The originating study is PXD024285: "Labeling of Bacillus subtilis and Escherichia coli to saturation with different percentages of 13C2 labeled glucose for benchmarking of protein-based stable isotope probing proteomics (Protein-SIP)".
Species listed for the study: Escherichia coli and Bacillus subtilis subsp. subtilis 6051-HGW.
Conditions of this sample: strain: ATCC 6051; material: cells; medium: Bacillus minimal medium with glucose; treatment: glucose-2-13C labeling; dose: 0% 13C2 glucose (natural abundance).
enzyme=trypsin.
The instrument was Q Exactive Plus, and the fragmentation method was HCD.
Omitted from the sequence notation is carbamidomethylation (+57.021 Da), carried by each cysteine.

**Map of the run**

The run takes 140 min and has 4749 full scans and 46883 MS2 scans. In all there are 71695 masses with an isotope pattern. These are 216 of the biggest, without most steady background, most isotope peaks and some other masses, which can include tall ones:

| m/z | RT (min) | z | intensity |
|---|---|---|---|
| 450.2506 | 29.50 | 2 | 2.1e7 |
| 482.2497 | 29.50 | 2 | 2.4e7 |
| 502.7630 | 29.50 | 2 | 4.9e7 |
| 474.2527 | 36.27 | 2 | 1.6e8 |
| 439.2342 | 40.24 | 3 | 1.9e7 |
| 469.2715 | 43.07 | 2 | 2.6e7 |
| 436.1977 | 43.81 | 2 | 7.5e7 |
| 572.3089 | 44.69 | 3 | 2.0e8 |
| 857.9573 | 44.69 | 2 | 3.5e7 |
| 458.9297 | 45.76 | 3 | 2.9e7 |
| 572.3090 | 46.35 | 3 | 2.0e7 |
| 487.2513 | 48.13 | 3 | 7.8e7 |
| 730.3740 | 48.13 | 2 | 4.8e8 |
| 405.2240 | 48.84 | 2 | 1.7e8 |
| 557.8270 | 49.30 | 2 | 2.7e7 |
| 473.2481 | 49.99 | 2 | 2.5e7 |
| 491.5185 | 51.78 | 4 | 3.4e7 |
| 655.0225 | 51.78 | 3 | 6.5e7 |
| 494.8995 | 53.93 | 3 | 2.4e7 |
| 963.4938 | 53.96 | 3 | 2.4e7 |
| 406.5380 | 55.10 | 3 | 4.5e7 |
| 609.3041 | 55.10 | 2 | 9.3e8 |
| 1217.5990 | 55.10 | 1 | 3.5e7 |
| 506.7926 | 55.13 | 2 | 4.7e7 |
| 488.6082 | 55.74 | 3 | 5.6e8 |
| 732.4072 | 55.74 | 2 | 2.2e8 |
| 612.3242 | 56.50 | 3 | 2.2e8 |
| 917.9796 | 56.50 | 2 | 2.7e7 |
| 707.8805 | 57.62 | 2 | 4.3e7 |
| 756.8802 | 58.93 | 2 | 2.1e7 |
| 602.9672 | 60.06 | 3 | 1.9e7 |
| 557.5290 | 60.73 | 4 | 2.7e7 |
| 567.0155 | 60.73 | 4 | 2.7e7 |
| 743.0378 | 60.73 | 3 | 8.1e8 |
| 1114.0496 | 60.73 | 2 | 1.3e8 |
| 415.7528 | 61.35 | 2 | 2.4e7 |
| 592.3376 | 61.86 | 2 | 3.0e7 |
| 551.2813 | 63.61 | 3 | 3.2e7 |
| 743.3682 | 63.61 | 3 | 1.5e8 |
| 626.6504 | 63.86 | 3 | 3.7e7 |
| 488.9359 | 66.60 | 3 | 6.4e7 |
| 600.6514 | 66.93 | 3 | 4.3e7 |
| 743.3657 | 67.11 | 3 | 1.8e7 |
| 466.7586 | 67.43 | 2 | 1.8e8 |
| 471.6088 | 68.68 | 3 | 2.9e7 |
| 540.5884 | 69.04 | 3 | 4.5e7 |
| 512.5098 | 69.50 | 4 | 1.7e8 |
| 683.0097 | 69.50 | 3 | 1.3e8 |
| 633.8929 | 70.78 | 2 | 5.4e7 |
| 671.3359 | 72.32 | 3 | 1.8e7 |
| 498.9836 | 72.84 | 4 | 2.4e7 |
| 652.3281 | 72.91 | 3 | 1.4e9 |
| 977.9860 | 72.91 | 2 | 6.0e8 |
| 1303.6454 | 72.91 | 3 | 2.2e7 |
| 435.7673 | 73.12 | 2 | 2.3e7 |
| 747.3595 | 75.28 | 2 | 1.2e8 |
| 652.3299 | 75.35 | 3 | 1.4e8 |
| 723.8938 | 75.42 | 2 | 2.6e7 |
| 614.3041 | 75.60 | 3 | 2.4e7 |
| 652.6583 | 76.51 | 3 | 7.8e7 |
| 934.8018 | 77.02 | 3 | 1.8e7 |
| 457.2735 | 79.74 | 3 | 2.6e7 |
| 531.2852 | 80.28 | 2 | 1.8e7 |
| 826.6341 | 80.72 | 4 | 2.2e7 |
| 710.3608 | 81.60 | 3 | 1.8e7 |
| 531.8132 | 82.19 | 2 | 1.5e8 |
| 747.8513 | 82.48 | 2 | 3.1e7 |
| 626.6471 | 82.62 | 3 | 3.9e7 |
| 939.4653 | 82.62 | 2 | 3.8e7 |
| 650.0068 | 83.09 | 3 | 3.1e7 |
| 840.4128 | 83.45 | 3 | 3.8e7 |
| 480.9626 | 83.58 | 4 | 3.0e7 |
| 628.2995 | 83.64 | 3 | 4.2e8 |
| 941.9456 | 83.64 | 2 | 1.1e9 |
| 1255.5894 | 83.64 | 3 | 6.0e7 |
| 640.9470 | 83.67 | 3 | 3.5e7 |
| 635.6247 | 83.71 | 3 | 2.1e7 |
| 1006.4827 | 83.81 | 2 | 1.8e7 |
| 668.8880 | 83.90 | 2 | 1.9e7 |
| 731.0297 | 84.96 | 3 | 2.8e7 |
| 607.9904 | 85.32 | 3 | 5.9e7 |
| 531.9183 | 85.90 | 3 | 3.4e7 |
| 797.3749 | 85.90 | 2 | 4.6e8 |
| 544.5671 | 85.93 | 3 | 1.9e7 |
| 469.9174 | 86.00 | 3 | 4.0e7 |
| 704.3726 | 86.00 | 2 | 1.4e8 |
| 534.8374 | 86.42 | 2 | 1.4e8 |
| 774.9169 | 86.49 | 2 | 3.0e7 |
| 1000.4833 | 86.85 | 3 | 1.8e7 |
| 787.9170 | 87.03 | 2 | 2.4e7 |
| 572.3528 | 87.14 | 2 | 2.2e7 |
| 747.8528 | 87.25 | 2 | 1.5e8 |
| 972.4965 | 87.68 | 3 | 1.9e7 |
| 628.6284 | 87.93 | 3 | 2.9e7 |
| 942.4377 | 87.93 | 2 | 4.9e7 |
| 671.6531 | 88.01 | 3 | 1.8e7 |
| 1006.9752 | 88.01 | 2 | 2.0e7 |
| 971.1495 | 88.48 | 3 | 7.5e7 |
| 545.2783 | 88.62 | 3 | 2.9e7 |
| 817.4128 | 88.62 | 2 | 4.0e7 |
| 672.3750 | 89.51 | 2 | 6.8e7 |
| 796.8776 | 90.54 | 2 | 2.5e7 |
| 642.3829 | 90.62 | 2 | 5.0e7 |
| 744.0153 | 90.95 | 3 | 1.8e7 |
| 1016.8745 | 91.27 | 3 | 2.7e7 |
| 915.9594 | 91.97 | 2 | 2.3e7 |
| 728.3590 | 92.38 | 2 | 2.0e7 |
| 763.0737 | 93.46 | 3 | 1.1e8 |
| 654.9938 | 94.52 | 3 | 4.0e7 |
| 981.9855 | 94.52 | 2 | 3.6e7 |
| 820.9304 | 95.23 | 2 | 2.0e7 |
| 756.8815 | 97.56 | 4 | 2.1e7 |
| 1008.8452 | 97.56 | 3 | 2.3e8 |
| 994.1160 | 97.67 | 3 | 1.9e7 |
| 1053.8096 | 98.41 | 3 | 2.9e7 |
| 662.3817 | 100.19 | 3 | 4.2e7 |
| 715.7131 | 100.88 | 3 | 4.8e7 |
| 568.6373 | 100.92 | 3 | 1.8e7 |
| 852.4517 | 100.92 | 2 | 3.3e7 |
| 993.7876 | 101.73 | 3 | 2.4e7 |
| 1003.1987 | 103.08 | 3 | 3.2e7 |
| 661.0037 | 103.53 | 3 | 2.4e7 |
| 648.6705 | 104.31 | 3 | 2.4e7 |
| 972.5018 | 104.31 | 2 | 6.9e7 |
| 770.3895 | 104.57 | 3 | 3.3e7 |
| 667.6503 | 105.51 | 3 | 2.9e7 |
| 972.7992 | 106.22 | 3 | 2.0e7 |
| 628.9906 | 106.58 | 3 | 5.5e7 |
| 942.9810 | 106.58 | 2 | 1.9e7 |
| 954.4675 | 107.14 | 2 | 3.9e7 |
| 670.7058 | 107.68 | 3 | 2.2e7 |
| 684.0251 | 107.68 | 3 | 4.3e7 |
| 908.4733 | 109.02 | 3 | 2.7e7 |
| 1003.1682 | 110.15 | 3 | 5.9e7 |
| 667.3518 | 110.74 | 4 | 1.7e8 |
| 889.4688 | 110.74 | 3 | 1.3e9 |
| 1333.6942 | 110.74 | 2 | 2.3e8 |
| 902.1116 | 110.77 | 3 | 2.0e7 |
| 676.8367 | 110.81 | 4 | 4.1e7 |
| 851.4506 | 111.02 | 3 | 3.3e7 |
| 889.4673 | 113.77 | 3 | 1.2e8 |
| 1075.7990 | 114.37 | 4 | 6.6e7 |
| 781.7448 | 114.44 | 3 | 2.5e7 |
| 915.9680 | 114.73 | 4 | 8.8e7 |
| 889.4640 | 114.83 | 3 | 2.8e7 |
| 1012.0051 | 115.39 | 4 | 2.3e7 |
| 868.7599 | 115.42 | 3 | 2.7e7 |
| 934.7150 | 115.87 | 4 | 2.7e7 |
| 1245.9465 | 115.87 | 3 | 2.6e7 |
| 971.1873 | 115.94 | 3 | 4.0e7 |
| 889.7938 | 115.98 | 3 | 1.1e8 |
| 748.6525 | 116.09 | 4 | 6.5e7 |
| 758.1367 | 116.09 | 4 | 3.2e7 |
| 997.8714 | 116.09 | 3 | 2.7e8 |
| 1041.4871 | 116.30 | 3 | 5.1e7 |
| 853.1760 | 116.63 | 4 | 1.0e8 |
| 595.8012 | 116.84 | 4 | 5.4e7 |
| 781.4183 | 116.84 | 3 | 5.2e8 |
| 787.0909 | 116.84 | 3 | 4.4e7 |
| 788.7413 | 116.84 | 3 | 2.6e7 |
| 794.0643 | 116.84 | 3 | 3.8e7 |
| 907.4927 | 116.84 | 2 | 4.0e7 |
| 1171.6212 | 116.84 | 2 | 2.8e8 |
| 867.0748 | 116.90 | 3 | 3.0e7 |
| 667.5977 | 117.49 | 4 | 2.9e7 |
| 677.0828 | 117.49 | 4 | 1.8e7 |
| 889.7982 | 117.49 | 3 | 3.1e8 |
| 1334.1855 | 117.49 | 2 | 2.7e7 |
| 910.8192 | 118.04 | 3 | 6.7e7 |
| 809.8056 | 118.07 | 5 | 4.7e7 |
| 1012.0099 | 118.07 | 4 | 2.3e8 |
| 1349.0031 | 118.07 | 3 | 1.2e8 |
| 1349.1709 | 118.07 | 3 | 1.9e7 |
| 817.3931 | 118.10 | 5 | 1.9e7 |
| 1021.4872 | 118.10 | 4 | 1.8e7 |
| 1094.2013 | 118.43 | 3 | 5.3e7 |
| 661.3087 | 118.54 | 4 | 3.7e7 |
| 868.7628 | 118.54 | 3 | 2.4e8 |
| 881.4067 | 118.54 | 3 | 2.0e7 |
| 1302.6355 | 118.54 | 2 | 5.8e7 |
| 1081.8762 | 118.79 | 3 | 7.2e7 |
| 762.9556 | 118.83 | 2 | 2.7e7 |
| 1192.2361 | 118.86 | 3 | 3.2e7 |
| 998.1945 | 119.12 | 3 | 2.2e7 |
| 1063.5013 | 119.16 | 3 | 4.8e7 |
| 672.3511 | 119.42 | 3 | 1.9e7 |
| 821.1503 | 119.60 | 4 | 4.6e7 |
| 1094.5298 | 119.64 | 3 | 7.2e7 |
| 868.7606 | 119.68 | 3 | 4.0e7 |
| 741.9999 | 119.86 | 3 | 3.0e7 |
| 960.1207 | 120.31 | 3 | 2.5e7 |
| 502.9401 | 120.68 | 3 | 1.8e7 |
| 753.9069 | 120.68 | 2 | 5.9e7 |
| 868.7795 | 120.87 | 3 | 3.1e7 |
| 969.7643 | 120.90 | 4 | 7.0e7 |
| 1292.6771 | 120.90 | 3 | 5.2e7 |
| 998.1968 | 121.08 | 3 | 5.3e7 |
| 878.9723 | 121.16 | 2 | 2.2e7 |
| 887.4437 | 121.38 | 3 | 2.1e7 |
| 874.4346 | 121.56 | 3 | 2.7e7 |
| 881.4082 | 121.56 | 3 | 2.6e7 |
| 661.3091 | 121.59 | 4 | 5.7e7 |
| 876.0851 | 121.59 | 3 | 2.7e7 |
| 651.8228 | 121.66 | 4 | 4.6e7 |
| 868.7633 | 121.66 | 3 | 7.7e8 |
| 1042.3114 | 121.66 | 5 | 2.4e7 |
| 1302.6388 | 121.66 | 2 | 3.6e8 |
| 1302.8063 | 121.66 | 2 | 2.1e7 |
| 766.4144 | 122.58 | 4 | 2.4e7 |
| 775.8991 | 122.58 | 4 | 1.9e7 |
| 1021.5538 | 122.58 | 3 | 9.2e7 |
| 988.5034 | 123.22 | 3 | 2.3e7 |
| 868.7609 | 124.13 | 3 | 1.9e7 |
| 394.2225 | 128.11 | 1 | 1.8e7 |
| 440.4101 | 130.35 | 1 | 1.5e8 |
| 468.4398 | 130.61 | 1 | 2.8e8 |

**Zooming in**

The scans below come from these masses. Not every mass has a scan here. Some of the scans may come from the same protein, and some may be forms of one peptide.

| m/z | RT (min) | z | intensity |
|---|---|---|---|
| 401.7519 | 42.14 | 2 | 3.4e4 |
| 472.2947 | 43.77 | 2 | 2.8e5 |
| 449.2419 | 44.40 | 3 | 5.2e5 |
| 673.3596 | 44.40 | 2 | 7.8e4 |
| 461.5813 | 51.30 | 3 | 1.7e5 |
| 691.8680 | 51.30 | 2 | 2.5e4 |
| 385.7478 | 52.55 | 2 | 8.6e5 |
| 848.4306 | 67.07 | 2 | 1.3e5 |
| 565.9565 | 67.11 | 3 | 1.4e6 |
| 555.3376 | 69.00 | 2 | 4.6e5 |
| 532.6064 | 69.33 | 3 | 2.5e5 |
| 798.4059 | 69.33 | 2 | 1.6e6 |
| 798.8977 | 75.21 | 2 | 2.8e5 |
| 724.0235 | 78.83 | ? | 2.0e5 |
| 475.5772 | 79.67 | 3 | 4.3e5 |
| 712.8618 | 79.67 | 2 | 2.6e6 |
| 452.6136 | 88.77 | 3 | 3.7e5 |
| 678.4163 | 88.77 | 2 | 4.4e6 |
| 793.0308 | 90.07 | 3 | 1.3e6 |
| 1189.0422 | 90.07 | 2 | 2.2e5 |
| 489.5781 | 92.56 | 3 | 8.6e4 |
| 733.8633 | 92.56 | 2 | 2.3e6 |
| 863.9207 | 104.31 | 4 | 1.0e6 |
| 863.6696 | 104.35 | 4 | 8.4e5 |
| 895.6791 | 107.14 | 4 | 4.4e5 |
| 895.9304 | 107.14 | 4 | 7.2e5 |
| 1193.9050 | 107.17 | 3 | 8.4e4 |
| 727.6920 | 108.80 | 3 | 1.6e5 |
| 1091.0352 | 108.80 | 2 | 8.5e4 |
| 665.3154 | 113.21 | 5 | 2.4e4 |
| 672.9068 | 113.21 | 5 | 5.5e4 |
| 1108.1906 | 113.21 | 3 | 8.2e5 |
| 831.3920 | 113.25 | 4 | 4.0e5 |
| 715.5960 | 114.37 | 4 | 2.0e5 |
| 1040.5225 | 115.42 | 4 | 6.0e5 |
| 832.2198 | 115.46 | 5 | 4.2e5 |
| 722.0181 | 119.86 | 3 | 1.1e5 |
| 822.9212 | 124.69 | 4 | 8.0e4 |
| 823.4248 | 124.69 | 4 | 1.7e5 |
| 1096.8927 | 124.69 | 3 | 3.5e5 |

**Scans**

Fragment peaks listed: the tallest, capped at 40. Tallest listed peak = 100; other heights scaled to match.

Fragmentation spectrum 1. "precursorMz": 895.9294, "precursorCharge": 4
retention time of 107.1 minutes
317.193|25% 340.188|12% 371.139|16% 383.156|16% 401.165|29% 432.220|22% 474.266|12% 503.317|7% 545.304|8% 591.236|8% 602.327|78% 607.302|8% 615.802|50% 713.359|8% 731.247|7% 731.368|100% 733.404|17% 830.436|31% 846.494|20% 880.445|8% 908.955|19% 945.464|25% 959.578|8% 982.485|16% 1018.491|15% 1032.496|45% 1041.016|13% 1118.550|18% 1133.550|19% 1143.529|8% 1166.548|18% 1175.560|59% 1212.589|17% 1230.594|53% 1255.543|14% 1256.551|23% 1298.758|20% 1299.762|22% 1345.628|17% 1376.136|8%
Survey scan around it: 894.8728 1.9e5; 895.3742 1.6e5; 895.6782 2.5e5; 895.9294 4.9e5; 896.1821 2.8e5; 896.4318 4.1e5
Likeliest peptide: EKSPYEEVLKEAQDLGFAEADPTSDVEGLDAAR via the M+1 peak, fairly confident
Peak annotations: 317.19: y3, 401.17: int. DPTS, 432.22: y4, 545.30: y5, 602.33: y6, 615.80: y12++, 713.36: y7-H2O, 731.37: y7, 830.44: y8, 880.45: b15++, 908.96: b16++, 945.46: y9, 982.49: b17++, 1032.50: y10, 1133.55: y11, 1166.55: b21-H2O++, 1175.56: b21++, 1212.59: y12-H2O, 1230.59: y12, 1345.63: y13

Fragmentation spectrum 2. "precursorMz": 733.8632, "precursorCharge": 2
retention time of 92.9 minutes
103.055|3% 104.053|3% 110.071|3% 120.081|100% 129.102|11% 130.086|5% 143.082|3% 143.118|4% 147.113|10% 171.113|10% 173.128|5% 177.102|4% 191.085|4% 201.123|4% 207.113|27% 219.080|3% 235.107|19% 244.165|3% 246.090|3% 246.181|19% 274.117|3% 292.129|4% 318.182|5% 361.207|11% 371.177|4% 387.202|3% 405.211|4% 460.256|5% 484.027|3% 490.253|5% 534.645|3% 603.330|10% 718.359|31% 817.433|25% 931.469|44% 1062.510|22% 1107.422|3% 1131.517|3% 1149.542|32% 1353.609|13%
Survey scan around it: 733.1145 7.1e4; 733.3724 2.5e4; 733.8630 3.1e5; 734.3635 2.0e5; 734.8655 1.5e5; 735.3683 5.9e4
Likeliest peptide: LGFSMNVDLEDVK, confident
Peak annotations: 104.05: imm. M, 120.08: imm. F, 129.10: y1-H2O, 130.09: y1-NH3, 143.12: a2, 147.11: y1, 171.11: b2, 191.09: int. SM-CO, 207.11: int. FS-CO, 219.08: int. SM, 235.11: int. FS, 246.09: int. MN, 246.18: y2, 274.12: int. GFS-H2O, 292.13: int. GFS, 318.18: b3, 361.21: y3, 387.20: b4-H2O, 405.21: b4, 490.25: y4, 603.33: y5, 718.36: y6, 817.43: y7, 931.47: y8, 1062.51: y9, 1149.54: y10

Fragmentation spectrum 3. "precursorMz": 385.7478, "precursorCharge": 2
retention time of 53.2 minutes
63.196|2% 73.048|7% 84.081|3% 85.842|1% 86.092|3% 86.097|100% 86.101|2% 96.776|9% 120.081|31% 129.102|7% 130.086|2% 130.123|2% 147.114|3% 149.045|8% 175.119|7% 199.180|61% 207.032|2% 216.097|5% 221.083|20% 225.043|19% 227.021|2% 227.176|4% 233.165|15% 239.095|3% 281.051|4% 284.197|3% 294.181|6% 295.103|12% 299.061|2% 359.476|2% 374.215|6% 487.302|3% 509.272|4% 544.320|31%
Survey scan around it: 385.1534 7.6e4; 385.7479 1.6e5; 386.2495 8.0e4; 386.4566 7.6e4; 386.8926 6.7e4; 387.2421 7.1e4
Likeliest peptide: LIGIAQR, fairly confident
Peak annotations: 86.10: imm. L/I, 175.12: y1, 199.18: a2, 227.18: b2, 284.20: b3, 374.22: y3, 487.30: y4, 544.32: y5

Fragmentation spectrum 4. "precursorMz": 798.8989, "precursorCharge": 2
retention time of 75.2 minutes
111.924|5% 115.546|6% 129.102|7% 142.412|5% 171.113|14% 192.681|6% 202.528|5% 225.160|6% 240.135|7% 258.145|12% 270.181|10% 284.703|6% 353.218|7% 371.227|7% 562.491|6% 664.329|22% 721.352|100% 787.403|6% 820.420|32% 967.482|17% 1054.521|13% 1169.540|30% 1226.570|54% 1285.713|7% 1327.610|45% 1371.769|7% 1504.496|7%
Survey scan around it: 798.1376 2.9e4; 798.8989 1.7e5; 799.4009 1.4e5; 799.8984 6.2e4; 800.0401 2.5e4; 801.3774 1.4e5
Likeliest peptide: LGVTGN(+0.98)SFVGPQYEK, confident
Peak annotations: 129.10: y1-H2O, 171.11: b2, 258.15: y2-H2O, 270.18: b3, 353.22: b4-H2O, 371.23: b4, 664.33: y5, 721.35: y6, 820.42: y7, 967.48: y8, 1054.52: y9, 1169.54: y10, 1226.57: y11, 1327.61: y12

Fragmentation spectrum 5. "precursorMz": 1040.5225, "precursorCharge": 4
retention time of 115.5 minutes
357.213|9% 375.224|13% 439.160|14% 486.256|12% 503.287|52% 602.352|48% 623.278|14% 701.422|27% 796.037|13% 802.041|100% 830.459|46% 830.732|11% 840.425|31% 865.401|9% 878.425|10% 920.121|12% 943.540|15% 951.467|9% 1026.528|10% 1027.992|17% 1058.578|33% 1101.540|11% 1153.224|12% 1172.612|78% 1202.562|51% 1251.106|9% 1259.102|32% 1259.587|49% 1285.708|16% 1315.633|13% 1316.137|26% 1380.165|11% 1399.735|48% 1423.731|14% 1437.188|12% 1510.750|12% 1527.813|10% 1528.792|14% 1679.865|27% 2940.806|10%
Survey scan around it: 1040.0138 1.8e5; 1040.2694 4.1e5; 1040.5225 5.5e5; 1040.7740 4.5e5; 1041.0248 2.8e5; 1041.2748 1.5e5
Likeliest peptide: GHDELAEIVIVTHHTSEADFSDILQNLNDLEVVQEVK via the M+2 peak, leaning or GHDELAEIVIVTHHTSEADFSDILQ(+0.98)NLNDLEVVQEVK via the M+1 peak, doubtful
The 1 Da shift has two readings: isotope or deamidation.
Peak annotations for the first candidate: 357.21: y3-H2O, 375.22: y3, 439.16: b4, 486.26: y4-NH3, 503.29: y4, 602.35: y5, 623.28: b6, 701.42: y6, 802.04: b22+++, 830.46: y7, 865.40: b8, 920.12: b25+++, 943.54: y8, 1027.99: b19++, 1058.58: y9, 1101.54: b20++, 1172.61: y10, 1202.56: b22++, 1259.10: b23++, 1285.71: y11, 1315.63: b24++, 1316.14: b24++ M+1, 1399.74: y12, 1510.75: y13-NH3, 1527.81: y13

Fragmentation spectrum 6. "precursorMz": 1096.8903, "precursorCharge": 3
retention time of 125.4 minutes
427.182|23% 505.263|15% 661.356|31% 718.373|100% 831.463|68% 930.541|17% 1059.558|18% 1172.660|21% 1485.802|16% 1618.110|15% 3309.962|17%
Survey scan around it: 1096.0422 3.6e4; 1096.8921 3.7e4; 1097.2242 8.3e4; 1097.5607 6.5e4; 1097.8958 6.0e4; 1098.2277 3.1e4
Likeliest peptide: EVLTTEVYDVIDDPDVDVVIEVIGGVEQTK, fairly confident
Peak annotations: 427.18: int. DPDV, 505.26: y4, 661.36: y6, 718.37: y7, 831.46: y8, 930.54: y9, 1059.56: y10, 1172.66: y11, 1485.80: y14

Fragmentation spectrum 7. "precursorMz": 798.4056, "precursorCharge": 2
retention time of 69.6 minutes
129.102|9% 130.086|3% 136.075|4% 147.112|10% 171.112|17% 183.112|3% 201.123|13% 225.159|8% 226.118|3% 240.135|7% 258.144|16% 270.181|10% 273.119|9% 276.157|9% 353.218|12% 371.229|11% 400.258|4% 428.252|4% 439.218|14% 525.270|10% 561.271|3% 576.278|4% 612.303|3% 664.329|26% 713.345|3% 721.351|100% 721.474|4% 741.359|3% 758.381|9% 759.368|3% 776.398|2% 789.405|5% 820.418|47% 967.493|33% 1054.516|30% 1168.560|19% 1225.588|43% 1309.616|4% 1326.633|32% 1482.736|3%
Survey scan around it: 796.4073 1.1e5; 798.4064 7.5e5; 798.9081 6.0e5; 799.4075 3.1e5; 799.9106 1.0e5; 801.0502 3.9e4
Relative to scan 4, this peptide measures about 0.99 Da lighter. Shared peaks include scan 4's b2, b3, b4, y5, y6, y7, y8 and y9. Shifted by that mass: scan 4's y10 to 1168.56, y11 to 1225.59, y12 to 1326.63.
Likeliest peptide: LGVTGNSFVGPQYEK, confident
Peak annotations: 129.10: y1-H2O, 130.09: y1-NH3, 136.08: imm. Y, 147.11: y1, 171.11: b2, 183.11: int. VT-H2O, 201.12: int. VT, 226.12: int. PQ, 258.14: y2-H2O, 270.18: b3, 273.12: int. TGN, 276.16: y2, 353.22: b4-H2O, 371.23: b4, 400.26: a5, 428.25: b5, 439.22: y3, 525.27: b6-NH3, 576.28: y10-NH3++, 612.30: b7-NH3, 664.33: y5, 713.35: y13++, 721.35: y6, 758.38: b8-H2O, 759.37: b8-NH3, 776.40: b8, 789.41: precursor-H2O++, 820.42: y7, 967.49: y8, 1054.52: y9, 1168.56: y10, 1225.59: y11, 1309.62: y12-NH3, 1326.63: y12, 1482.74: y14

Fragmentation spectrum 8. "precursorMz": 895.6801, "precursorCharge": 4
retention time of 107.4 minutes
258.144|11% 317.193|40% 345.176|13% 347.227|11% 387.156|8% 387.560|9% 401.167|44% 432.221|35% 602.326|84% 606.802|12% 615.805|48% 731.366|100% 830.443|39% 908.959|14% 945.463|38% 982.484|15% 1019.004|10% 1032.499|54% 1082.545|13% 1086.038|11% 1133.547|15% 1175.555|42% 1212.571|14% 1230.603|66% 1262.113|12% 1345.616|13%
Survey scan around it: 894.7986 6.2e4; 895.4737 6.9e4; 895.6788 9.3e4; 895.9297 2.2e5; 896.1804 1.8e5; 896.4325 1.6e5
Likeliest peptide: EKSPYEEVLKEAQDLGFAEADPTSDVEGLDAAR, fairly confident
Peak annotations: 258.14: b2, 317.19: y3, 345.18: b3, 401.17: int. DPTS, 432.22: y4, 602.33: y6, 606.80: y12-H2O++, 615.81: y12++, 731.37: y7, 830.44: y8, 908.96: b16++, 945.46: y9, 982.48: b17++, 1032.50: y10, 1082.55: b19++, 1133.55: y11, 1175.56: b21++, 1212.57: y12-H2O, 1230.60: y12, 1345.62: y13

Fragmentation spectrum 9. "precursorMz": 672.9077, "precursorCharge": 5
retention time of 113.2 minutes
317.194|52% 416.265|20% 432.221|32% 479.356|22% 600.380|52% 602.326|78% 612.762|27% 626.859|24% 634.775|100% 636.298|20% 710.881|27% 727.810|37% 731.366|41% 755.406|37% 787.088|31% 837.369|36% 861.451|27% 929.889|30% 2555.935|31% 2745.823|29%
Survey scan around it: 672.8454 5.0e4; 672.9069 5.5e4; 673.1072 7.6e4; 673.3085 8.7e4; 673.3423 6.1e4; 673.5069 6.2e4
Likeliest peptide: SPYEEVLKEAQDLGFAEADPTSDVEGLDAAR, carrying a calcium ion in place of two protons (+37.947 Da) at an undetermined site, tentative
Peak annotations: 317.19: y3, 432.22: y4, 602.33: y6, 634.78: y12++, 727.81: y14++, 731.37: y7, 929.89: y18++

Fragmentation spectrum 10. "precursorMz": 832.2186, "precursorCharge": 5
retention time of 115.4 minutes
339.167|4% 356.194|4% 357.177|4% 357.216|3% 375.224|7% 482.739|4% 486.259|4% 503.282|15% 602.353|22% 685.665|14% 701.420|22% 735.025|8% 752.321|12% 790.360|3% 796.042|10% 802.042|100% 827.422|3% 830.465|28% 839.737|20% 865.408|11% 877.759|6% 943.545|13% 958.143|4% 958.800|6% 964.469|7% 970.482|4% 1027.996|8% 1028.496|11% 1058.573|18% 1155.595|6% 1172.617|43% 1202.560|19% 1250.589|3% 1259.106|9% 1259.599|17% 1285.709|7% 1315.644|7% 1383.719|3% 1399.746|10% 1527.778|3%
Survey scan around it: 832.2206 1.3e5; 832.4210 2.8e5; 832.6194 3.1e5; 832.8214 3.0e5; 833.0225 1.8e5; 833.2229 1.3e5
Likeliest peptide: GHDELAEIVIVTHHTSEADFSDILQNLNDLEVVQEVK, confident
Peak annotations: 339.17: int. VQE-H2O, 356.19: int. LQN, 357.18: int. VQE, 357.22: y3-H2O, 375.22: y3, 482.74: b9++, 486.26: y4-NH3, 503.28: y4, 602.35: y5, 685.67: b19+++, 701.42: y6, 752.32: b7, 802.04: b22+++, 830.47: y7, 839.74: b23+++, 865.41: b8, 943.55: y8, 964.47: b9, 970.48: b18++, 1028.00: b19++, 1028.50: b19++ M+1, 1058.57: y9, 1155.60: y10-NH3, 1172.62: y10, 1202.56: b22++, 1259.11: b23++, 1259.60: b23++ M+1, 1285.71: y11, 1315.64: b24++, 1399.75: y12

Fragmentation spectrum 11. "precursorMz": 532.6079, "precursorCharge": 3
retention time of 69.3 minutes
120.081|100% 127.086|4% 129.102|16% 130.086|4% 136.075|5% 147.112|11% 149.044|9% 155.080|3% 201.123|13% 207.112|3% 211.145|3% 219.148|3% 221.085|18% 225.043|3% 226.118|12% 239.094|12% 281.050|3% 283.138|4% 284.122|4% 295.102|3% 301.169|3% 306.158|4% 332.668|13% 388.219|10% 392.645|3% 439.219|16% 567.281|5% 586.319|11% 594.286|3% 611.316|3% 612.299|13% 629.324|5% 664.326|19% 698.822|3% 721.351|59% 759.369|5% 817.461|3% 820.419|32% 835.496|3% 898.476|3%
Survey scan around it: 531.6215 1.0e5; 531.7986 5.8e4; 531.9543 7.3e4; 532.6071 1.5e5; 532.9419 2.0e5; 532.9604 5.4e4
The same neutral mass as scan 7, at another charge and at about the same time. Shared peaks include scan 7's y1, y3, y5, y6 and y7.
Likeliest peptide: LGVTGNSFVGPQYEK, confident
Peak annotations: 120.08: imm. F, 127.09: int. GP-CO, 129.10: y1-H2O, 130.09: y1-NH3, 136.08: imm. Y, 147.11: y1, 155.08: int. GP, 201.12: int. VT, 226.12: int. PQ, 283.14: int. GPQ, 332.67: y5++, 439.22: y3, 567.28: y4, 611.32: b7-H2O, 612.30: b7-NH3, 629.32: b7, 664.33: y5, 721.35: y6, 759.37: b8-NH3, 820.42: y7

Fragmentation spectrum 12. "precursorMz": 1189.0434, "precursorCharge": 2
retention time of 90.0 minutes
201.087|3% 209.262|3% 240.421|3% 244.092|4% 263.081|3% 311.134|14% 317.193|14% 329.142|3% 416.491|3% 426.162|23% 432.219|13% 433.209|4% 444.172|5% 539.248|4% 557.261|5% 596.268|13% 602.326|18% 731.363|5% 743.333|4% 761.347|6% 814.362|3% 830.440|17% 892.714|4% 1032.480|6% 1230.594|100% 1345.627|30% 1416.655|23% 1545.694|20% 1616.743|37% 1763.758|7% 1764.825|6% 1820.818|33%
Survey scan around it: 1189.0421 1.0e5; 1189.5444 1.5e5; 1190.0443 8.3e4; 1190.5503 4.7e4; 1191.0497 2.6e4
Against scan 8, this peptide measures about 1202.62 Da lighter. Shared peaks include scan 8's y3, y4, y6, y7, y8, y12 and y13.
Likeliest peptide: EAQDLGFAEADPTSDVEGLDAAR, confident
Peak annotations: 201.09: b2, 244.09: int. QD, 311.13: b3-H2O, 317.19: y3, 329.14: b3, 426.16: b4-H2O, 432.22: y4, 433.21: int. DLGF, 444.17: b4, 539.25: b5-H2O, 557.26: b5, 596.27: b6-H2O, 602.33: y6, 731.36: y7, 743.33: b7-H2O, 761.35: b7, 814.36: b8-H2O, 830.44: y8, 1032.48: b10, 1230.59: y12, 1345.63: y13, 1416.66: y14, 1545.69: y15, 1616.74: y16, 1820.82: y18

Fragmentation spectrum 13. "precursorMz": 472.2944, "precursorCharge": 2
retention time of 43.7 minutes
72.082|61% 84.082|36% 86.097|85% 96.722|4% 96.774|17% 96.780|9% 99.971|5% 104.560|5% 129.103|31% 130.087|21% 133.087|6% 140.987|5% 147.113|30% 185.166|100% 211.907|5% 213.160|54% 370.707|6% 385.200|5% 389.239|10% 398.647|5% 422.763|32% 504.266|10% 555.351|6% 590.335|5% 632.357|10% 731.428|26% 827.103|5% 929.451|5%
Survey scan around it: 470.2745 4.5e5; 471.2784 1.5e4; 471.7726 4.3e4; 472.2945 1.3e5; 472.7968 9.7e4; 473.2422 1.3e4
Likeliest peptide: VLVKDLEK, confident
Peak annotations: 72.08: imm. V, 84.08: imm. K-NH3, 86.10: imm. L/I, 129.10: y1-H2O, 130.09: y1-NH3, 147.11: y1, 185.17: a2, 213.16: b2, 389.24: y3, 422.76: y7++, 504.27: y4, 555.35: b5, 632.36: y5, 731.43: y6

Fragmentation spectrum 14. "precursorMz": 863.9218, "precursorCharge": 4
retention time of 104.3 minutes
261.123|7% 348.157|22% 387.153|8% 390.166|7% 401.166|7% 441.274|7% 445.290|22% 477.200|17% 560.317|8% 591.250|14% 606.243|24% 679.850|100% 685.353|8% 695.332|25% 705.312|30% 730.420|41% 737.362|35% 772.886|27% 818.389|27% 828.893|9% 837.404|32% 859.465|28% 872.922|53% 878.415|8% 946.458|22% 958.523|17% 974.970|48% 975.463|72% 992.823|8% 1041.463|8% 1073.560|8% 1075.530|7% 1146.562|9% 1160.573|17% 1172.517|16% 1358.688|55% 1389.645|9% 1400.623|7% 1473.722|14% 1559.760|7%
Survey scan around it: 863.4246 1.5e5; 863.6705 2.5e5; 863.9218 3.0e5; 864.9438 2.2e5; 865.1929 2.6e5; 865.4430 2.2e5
Likeliest peptide: SPYEEVLKEAQDLGFAEADPTSDVEGLDAARK via the M+2 peak, confident
Peak annotations: 261.12: int. PY, 348.16: b3, 387.15: int. AEAD, 390.17: int. PYE, 401.17: int. DPTS, 445.29: y4, 477.20: b4, 560.32: y5, 606.24: b5, 679.85: y13++, 695.33: b12++, 705.31: b6, 730.42: y7, 737.36: y14++, 772.89: y15++, 818.39: b7, 828.89: y16-NH3++, 837.40: y16++, 859.47: y8, 872.92: y17++, 946.46: y18++, 958.52: y9, 974.97: y19++, 975.46: y19++ M+1, 1073.56: y10, 1075.53: b9, 1146.56: b10, 1358.69: y13, 1389.65: b12, 1473.72: y14, 1559.76: b14

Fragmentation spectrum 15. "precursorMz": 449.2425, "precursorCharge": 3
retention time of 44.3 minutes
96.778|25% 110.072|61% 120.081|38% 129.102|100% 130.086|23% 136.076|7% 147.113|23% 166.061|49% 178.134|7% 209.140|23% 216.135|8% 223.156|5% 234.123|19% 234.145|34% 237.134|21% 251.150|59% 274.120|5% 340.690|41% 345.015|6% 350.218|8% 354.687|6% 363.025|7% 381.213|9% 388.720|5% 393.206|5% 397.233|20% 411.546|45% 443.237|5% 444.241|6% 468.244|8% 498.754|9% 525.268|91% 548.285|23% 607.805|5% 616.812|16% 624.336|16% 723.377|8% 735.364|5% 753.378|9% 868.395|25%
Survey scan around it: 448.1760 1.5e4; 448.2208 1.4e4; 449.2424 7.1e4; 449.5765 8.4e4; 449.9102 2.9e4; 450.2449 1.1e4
Likeliest peptide: IHVKDEVGSFSK, confident
Peak annotations: 110.07: imm. H, 120.08: imm. F, 129.10: y1-H2O, 130.09: y1-NH3, 147.11: y1, 209.14: int. HV-CO, 216.14: y2-H2O, 223.16: a2, 234.15: y2, 237.13: int. HV, 251.15: b2, 350.22: b3, 381.21: y3, 411.55: y11+++, 443.24: precursor-H2O+++, 468.24: y4, 498.75: y9++, 525.27: y5, 548.29: y10++, 607.81: y11-H2O++, 616.81: y11++, 624.34: y6, 735.36: y7-H2O, 753.38: y7, 868.40: y8

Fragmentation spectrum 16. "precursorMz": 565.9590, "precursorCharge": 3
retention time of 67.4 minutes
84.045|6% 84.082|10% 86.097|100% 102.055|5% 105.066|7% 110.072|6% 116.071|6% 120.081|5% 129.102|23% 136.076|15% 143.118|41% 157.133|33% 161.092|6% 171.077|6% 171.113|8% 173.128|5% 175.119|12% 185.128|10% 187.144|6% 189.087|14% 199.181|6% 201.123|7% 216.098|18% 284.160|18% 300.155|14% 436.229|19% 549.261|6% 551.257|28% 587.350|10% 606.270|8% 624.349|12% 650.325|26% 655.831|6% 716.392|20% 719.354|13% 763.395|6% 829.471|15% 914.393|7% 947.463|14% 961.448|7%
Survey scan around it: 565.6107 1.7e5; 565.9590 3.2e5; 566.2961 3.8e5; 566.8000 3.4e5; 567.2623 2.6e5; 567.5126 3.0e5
Likeliest peptide: GISQITDEDISFSKR, fairly confident
Peak annotations: 84.05: imm. E-H2O, 84.08: imm. K-NH3, 86.10: imm. L/I, 102.06: imm. E, 120.08: imm. F, 143.12: a2, 171.11: b2, 175.12: y1, 624.35: y5, 655.83: y11++
Probable co-eluting peptide: AIDLLDEAGSK [z=2] - 185.13: b2, 300.16: b3, 606.27: y6, 719.35: y7, 947.46: y9

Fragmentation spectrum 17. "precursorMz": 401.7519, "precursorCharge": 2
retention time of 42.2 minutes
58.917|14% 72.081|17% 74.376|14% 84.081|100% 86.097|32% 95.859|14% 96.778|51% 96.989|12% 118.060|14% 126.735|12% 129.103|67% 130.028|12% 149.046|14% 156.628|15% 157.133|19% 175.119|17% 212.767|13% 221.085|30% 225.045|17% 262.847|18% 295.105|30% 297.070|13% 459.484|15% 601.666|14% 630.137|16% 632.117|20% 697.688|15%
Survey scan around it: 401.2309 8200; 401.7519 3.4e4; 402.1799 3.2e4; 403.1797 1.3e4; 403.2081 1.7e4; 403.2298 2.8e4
Likeliest peptide: KMAILAR, tentative
Peak annotations: 84.08: imm. K-NH3, 86.10: imm. L/I, 175.12: y1

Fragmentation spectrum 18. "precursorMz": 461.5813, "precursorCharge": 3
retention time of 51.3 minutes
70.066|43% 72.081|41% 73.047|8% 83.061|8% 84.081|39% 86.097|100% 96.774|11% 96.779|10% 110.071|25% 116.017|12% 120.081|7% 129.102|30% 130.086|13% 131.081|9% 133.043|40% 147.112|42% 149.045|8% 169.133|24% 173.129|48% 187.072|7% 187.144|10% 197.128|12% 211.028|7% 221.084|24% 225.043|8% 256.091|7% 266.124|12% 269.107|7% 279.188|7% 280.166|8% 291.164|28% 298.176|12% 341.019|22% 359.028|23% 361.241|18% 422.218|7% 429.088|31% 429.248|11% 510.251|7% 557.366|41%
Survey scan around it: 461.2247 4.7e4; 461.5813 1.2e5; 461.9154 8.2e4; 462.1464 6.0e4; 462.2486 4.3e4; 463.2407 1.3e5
Likeliest peptide: LMHQVGCPVTIK, fairly confident
Peak annotations: 70.07: imm. P, 72.08: imm. V, 84.08: imm. K-NH3, 86.10: imm. L/I, 110.07: imm. H, 129.10: y1-H2O, 130.09: y1-NH3, 133.04: imm. C(cam), 147.11: y1, 169.13: int. PV-CO, 197.13: int. PV, 266.12: int. HQ, 269.11: int. MH, 279.19: y5++, 280.17: int. PVT-H2O, 298.18: int. PVT, 361.24: y3, 422.22: int. HQVG, 510.25: b4, 557.37: y5

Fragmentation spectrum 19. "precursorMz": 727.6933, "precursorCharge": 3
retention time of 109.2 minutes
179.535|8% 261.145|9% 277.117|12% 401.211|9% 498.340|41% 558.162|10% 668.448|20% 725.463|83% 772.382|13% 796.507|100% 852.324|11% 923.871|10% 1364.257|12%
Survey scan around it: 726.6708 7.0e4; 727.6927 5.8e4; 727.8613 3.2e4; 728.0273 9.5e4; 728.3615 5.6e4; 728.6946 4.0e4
Likeliest peptide: ENGCDIYFEASVAGGIPILR, fairly confident
Peak annotations: 277.12: int. FE, 498.34: y4, 558.16: b5-H2O, 668.45: y6, 725.46: y7, 796.51: y8, 852.32: b7

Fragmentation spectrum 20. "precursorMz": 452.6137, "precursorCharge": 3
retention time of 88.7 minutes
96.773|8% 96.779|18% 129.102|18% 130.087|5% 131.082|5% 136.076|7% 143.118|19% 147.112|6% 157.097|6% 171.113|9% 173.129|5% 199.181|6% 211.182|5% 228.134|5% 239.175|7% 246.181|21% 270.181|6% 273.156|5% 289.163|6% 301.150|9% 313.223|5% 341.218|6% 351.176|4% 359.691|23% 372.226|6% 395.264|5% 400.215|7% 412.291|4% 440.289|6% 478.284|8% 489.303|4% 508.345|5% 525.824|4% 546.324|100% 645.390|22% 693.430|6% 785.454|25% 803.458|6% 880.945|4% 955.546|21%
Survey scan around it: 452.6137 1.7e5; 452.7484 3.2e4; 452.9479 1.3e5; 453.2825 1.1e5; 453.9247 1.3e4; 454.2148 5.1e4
Likeliest peptide: VGLLGLGTVGSGVVK, confident
Peak annotations: 129.10: a2, 130.09: y1-NH3, 143.12: int. GL-CO, 147.11: y1, 157.10: b2, 171.11: int. GL, 173.13: y3++, 228.13: int. GLG, 246.18: y2, 270.18: b3, 301.15: int. VGSG, 341.22: int. GLLG, 412.29: a5, 440.29: b5, 478.28: y11-H2O++, 489.30: y5, 546.32: y6, 645.39: y7, 693.43: b8-H2O, 785.45: y9-H2O, 803.46: y9, 955.55: y11-H2O

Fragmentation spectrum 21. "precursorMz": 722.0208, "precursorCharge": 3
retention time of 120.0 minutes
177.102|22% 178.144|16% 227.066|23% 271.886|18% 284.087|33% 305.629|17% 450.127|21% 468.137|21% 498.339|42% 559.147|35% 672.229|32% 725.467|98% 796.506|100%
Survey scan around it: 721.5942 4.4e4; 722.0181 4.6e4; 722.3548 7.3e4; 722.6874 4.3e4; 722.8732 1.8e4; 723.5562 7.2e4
Likeliest peptide: EN(-17.03)GCDIYFEASVAGGIPILR, tentative
Peak annotations: 227.07: b2, 284.09: b3, 498.34: y4, 559.15: b5, 672.23: b6, 725.47: y7, 796.51: y8

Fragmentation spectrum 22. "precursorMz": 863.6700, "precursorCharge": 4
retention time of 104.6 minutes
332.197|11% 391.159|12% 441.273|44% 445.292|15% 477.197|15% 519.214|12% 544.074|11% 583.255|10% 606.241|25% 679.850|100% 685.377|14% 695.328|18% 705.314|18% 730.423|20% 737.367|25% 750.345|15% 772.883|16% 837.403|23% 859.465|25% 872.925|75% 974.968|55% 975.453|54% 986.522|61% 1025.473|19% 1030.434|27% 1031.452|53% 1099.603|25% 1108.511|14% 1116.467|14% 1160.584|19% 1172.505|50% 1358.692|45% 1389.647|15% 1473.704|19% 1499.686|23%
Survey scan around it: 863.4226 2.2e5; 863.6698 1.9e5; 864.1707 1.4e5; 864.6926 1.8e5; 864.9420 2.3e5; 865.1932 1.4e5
Likeliest peptide: SPYEEVLKEAQDLGFAEADPTSDVEGLDAARK via the M+1 peak, fairly confident
Peak annotations: 445.29: y4, 477.20: b4, 606.24: b5, 679.85: y13++, 695.33: b12++, 705.31: b6, 730.42: y7, 737.37: y14++, 772.88: y15++, 837.40: y16++, 859.47: y8, 872.93: y17++, 974.97: y19++, 1160.58: y11, 1358.69: y13, 1389.65: b12, 1473.70: y14

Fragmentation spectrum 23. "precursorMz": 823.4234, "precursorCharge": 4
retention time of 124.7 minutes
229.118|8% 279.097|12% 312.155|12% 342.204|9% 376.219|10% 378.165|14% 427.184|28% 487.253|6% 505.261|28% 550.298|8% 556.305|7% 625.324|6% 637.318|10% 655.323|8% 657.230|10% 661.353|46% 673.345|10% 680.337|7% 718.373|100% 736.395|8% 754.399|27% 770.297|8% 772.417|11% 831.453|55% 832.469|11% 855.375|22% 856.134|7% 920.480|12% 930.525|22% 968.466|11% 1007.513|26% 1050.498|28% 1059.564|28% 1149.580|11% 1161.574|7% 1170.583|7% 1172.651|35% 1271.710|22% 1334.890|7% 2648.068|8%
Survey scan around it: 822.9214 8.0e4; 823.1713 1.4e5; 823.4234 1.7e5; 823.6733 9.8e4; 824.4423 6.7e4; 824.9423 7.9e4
Likeliest peptide: EVLTTEVYDVIDDPDVDVVIEVIGGVEQTK via the M+2 peak, confident
Peak annotations: 229.12: b2, 279.10: int. YD, 312.16: int. PDV, 342.20: b3, 376.22: y3, 378.17: int. VYD, 427.18: int. DPDV, 487.25: y4-H2O, 505.26: y4, 655.32: b6-H2O, 661.35: y6, 673.35: b6, 718.37: y7, 754.40: b7-H2O, 772.42: b7, 831.45: y8, 930.53: y9, 1050.50: b9, 1059.56: y10, 1149.58: b10, 1172.65: y11, 1271.71: y12

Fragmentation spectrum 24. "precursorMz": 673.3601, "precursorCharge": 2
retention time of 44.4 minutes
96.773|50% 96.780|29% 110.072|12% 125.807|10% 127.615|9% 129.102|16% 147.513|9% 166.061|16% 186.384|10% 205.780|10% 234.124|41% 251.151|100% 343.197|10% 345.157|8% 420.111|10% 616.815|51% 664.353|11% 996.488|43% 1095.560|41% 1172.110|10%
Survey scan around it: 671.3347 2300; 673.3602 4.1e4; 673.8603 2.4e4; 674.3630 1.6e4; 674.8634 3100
Likeliest peptide: IHVKDEVGSFSK, fairly confident
Peak annotations: 110.07: imm. H, 129.10: y1-H2O, 251.15: b2, 343.20: int. VKD, 616.82: y11++, 664.35: precursor-H2O++, 996.49: y9, 1095.56: y10

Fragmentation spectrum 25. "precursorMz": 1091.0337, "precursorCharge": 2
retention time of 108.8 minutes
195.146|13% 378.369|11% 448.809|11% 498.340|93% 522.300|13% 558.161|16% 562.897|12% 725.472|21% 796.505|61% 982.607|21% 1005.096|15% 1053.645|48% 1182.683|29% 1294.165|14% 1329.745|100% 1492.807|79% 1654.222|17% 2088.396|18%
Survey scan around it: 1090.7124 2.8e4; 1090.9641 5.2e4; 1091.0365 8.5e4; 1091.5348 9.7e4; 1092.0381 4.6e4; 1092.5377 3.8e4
Same neutral mass as scan 19, at another charge and at about the same time. Shared peaks include scan 19's y4, y7 and y8.
Likeliest peptide: ENGCDIYFEASVAGGIPILR, fairly confident
Peak annotations: 498.34: y4, 558.16: b5-H2O, 725.47: y7, 796.51: y8, 982.61: y10, 1053.65: y11, 1182.68: y12, 1329.75: y13, 1492.81: y14

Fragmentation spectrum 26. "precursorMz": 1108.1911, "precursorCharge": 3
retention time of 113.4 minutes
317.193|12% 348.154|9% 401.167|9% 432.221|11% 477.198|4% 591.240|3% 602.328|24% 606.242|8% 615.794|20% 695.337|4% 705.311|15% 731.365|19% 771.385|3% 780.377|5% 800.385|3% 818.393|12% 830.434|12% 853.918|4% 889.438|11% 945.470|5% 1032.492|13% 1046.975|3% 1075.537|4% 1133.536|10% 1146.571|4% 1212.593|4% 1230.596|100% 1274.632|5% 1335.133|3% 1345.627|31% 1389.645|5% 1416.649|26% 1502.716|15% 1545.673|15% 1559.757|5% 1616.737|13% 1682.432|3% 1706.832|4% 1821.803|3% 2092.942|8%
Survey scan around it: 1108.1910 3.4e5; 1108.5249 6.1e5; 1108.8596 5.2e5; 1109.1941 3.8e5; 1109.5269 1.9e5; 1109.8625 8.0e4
Compared with scan 8, this peptide measures about 257.14 Da lighter. The peaks in common include that scan's y7, y8, y9, y10, y11, y12, y12++ and y13. Shifted by that mass, divided by the ion's charge: that scan's b16++ to 780.38 (b14++ here), b17++ to 853.92 (b15++ here), b21++ to 1046.98 (b19++ here).
Likeliest peptide: SPYEEVLKEAQDLGFAEADPTSDVEGLDAAR, confident
Peak annotations: 317.19: y3, 348.15: b3, 401.17: int. DPTS, 432.22: y4, 477.20: b4, 602.33: y6, 606.24: b5, 615.79: y12++, 695.34: b12++, 705.31: b6, 731.37: y7, 771.39: b14-H2O++, 780.38: b14++, 800.39: b7-H2O, 818.39: b7, 830.43: y8, 853.92: b15++, 889.44: b16++, 945.47: y9, 1032.49: y10, 1046.98: b19++, 1075.54: b9, 1133.54: y11, 1146.57: b10, 1212.59: y12-H2O, 1230.60: y12, 1274.63: b11, 1345.63: y13, 1389.65: b12, 1416.65: y14, 1502.72: b13, 1545.67: y15, 1559.76: b14, 1616.74: y16, 1706.83: b15, 2092.94: b19

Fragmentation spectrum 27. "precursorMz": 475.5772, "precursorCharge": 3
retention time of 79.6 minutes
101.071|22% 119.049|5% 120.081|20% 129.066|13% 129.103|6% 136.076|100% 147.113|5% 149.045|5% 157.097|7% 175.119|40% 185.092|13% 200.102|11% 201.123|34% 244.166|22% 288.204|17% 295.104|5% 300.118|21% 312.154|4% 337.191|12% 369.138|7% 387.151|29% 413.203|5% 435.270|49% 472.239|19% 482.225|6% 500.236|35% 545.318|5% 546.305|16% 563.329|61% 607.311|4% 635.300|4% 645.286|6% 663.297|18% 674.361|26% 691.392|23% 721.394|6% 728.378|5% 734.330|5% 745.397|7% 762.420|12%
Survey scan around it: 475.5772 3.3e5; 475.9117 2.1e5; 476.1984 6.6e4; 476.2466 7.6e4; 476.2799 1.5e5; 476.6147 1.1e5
Likeliest peptide: SPSDIYAQQFLR, confident
Peak annotations: 101.07: imm. Q, 120.08: imm. F, 136.08: imm. Y, 157.10: a2, 175.12: y1, 185.09: b2, 200.10: int. AQ, 288.20: y2, 300.12: int. PSD, 369.14: b4-H2O, 387.15: b4, 413.20: int. PSDI, 435.27: y3, 472.24: a5, 482.23: b5-H2O, 500.24: b5, 545.32: y4-H2O, 546.31: y4-NH3, 563.33: y4, 635.30: a6, 645.29: b6-H2O, 663.30: b6, 674.36: y5-NH3, 691.39: y5, 734.33: b7, 745.40: y6-NH3, 762.42: y6

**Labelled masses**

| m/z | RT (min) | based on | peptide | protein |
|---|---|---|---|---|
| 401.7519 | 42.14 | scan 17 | KMAILAR (uncertain) | hom, if the peptide is right |
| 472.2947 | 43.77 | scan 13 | VLVKDLEK | hom |
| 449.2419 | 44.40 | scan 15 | IHVKDEVGSFSK | hom |
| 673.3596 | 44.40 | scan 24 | IHVKDEVGSFSK | hom |
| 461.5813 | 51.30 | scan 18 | LMHQVGCPVTIK | hom |
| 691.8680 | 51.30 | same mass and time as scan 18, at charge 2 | LMHQVGCPVTIK | hom |
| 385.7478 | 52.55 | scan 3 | LIGIAQR | hom |
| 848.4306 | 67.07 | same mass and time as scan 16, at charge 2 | GISQITDEDISFSKR | hom |
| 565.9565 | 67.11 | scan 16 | GISQITDEDISFSKR | hom |
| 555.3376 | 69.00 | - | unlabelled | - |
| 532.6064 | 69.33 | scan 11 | LGVTGNSFVGPQYEK | hom |
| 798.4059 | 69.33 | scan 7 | LGVTGNSFVGPQYEK | hom |
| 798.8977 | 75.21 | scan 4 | LGVTGN(+0.98)SFVGPQYEK | hom |
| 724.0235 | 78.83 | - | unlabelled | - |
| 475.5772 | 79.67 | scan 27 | SPSDIYAQQFLR | hom |
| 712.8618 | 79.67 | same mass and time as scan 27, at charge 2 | SPSDIYAQQFLR | hom |
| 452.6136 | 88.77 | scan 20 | VGLLGLGTVGSGVVK | hom |
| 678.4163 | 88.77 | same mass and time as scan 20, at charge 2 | VGLLGLGTVGSGVVK | hom |
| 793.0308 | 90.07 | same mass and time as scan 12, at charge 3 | EAQDLGFAEADPTSDVEGLDAAR | hom |
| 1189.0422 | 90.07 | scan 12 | EAQDLGFAEADPTSDVEGLDAAR | hom |
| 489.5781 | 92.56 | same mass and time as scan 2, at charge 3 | LGFSMNVDLEDVK | hom |
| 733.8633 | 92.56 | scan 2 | LGFSMNVDLEDVK | hom |
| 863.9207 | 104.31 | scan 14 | SPYEEVLKEAQDLGFAEADPTSDVEGLDAARK via the M+2 peak | hom |
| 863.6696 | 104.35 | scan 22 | SPYEEVLKEAQDLGFAEADPTSDVEGLDAARK via the M+1 peak | hom |
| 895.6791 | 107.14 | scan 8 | EKSPYEEVLKEAQDLGFAEADPTSDVEGLDAAR | hom |
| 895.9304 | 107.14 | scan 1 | EKSPYEEVLKEAQDLGFAEADPTSDVEGLDAAR via the M+1 peak | hom |
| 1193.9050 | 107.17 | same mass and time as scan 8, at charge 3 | EKSPYEEVLKEAQDLGFAEADPTSDVEGLDAAR | hom |
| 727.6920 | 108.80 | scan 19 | ENGCDIYFEASVAGGIPILR | hom |
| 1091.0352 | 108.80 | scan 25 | ENGCDIYFEASVAGGIPILR | hom |
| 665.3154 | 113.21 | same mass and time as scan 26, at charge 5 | SPYEEVLKEAQDLGFAEADPTSDVEGLDAAR | hom |
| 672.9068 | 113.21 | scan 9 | SPYEEVLKEAQDLGFAEADPTSDVEGLDAAR with a calcium ion in place of two protons (+37.947 Da); the site is not settled (only a guess) | hom, if the peptide is right |
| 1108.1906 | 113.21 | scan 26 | SPYEEVLKEAQDLGFAEADPTSDVEGLDAAR | hom |
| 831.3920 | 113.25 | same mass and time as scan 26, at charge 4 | SPYEEVLKEAQDLGFAEADPTSDVEGLDAAR | hom |
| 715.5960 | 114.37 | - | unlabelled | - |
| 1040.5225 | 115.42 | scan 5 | GHDELAEIVIVTHHTSEADFSDILQNLNDLEVVQEVK via the M+2 peak (uncertain) | hom |
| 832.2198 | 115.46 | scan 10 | GHDELAEIVIVTHHTSEADFSDILQNLNDLEVVQEVK | hom |
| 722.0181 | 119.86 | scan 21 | EN(-17.03)GCDIYFEASVAGGIPILR (only a guess) | hom, if the peptide is right |
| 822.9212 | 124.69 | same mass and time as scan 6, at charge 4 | EVLTTEVYDVIDDPDVDVVIEVIGGVEQTK | hom |
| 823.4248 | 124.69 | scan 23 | EVLTTEVYDVIDDPDVDVVIEVIGGVEQTK via the M+2 peak | hom |
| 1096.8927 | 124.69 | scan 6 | EVLTTEVYDVIDDPDVDVVIEVIGGVEQTK | hom |

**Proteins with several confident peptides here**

- Scans 1, 2, 3, 4, 5, 6, 7, 8, 10, 11, 12, 13, 14, 15, 16, 18, 19, 20, 22, 23, 24, 25, 26 and 27: 16 peptides of Homoserine dehydrogenase (hom, P19582). These scans cover residues 6-20, 29-40, 42-49, 58-87, 121-140, 172-205, 212-224, 227-241, 248-254, 323-337, 341-364 and 386-422 of its 433 residues. Scans 9, 17 and 21 may belong here too.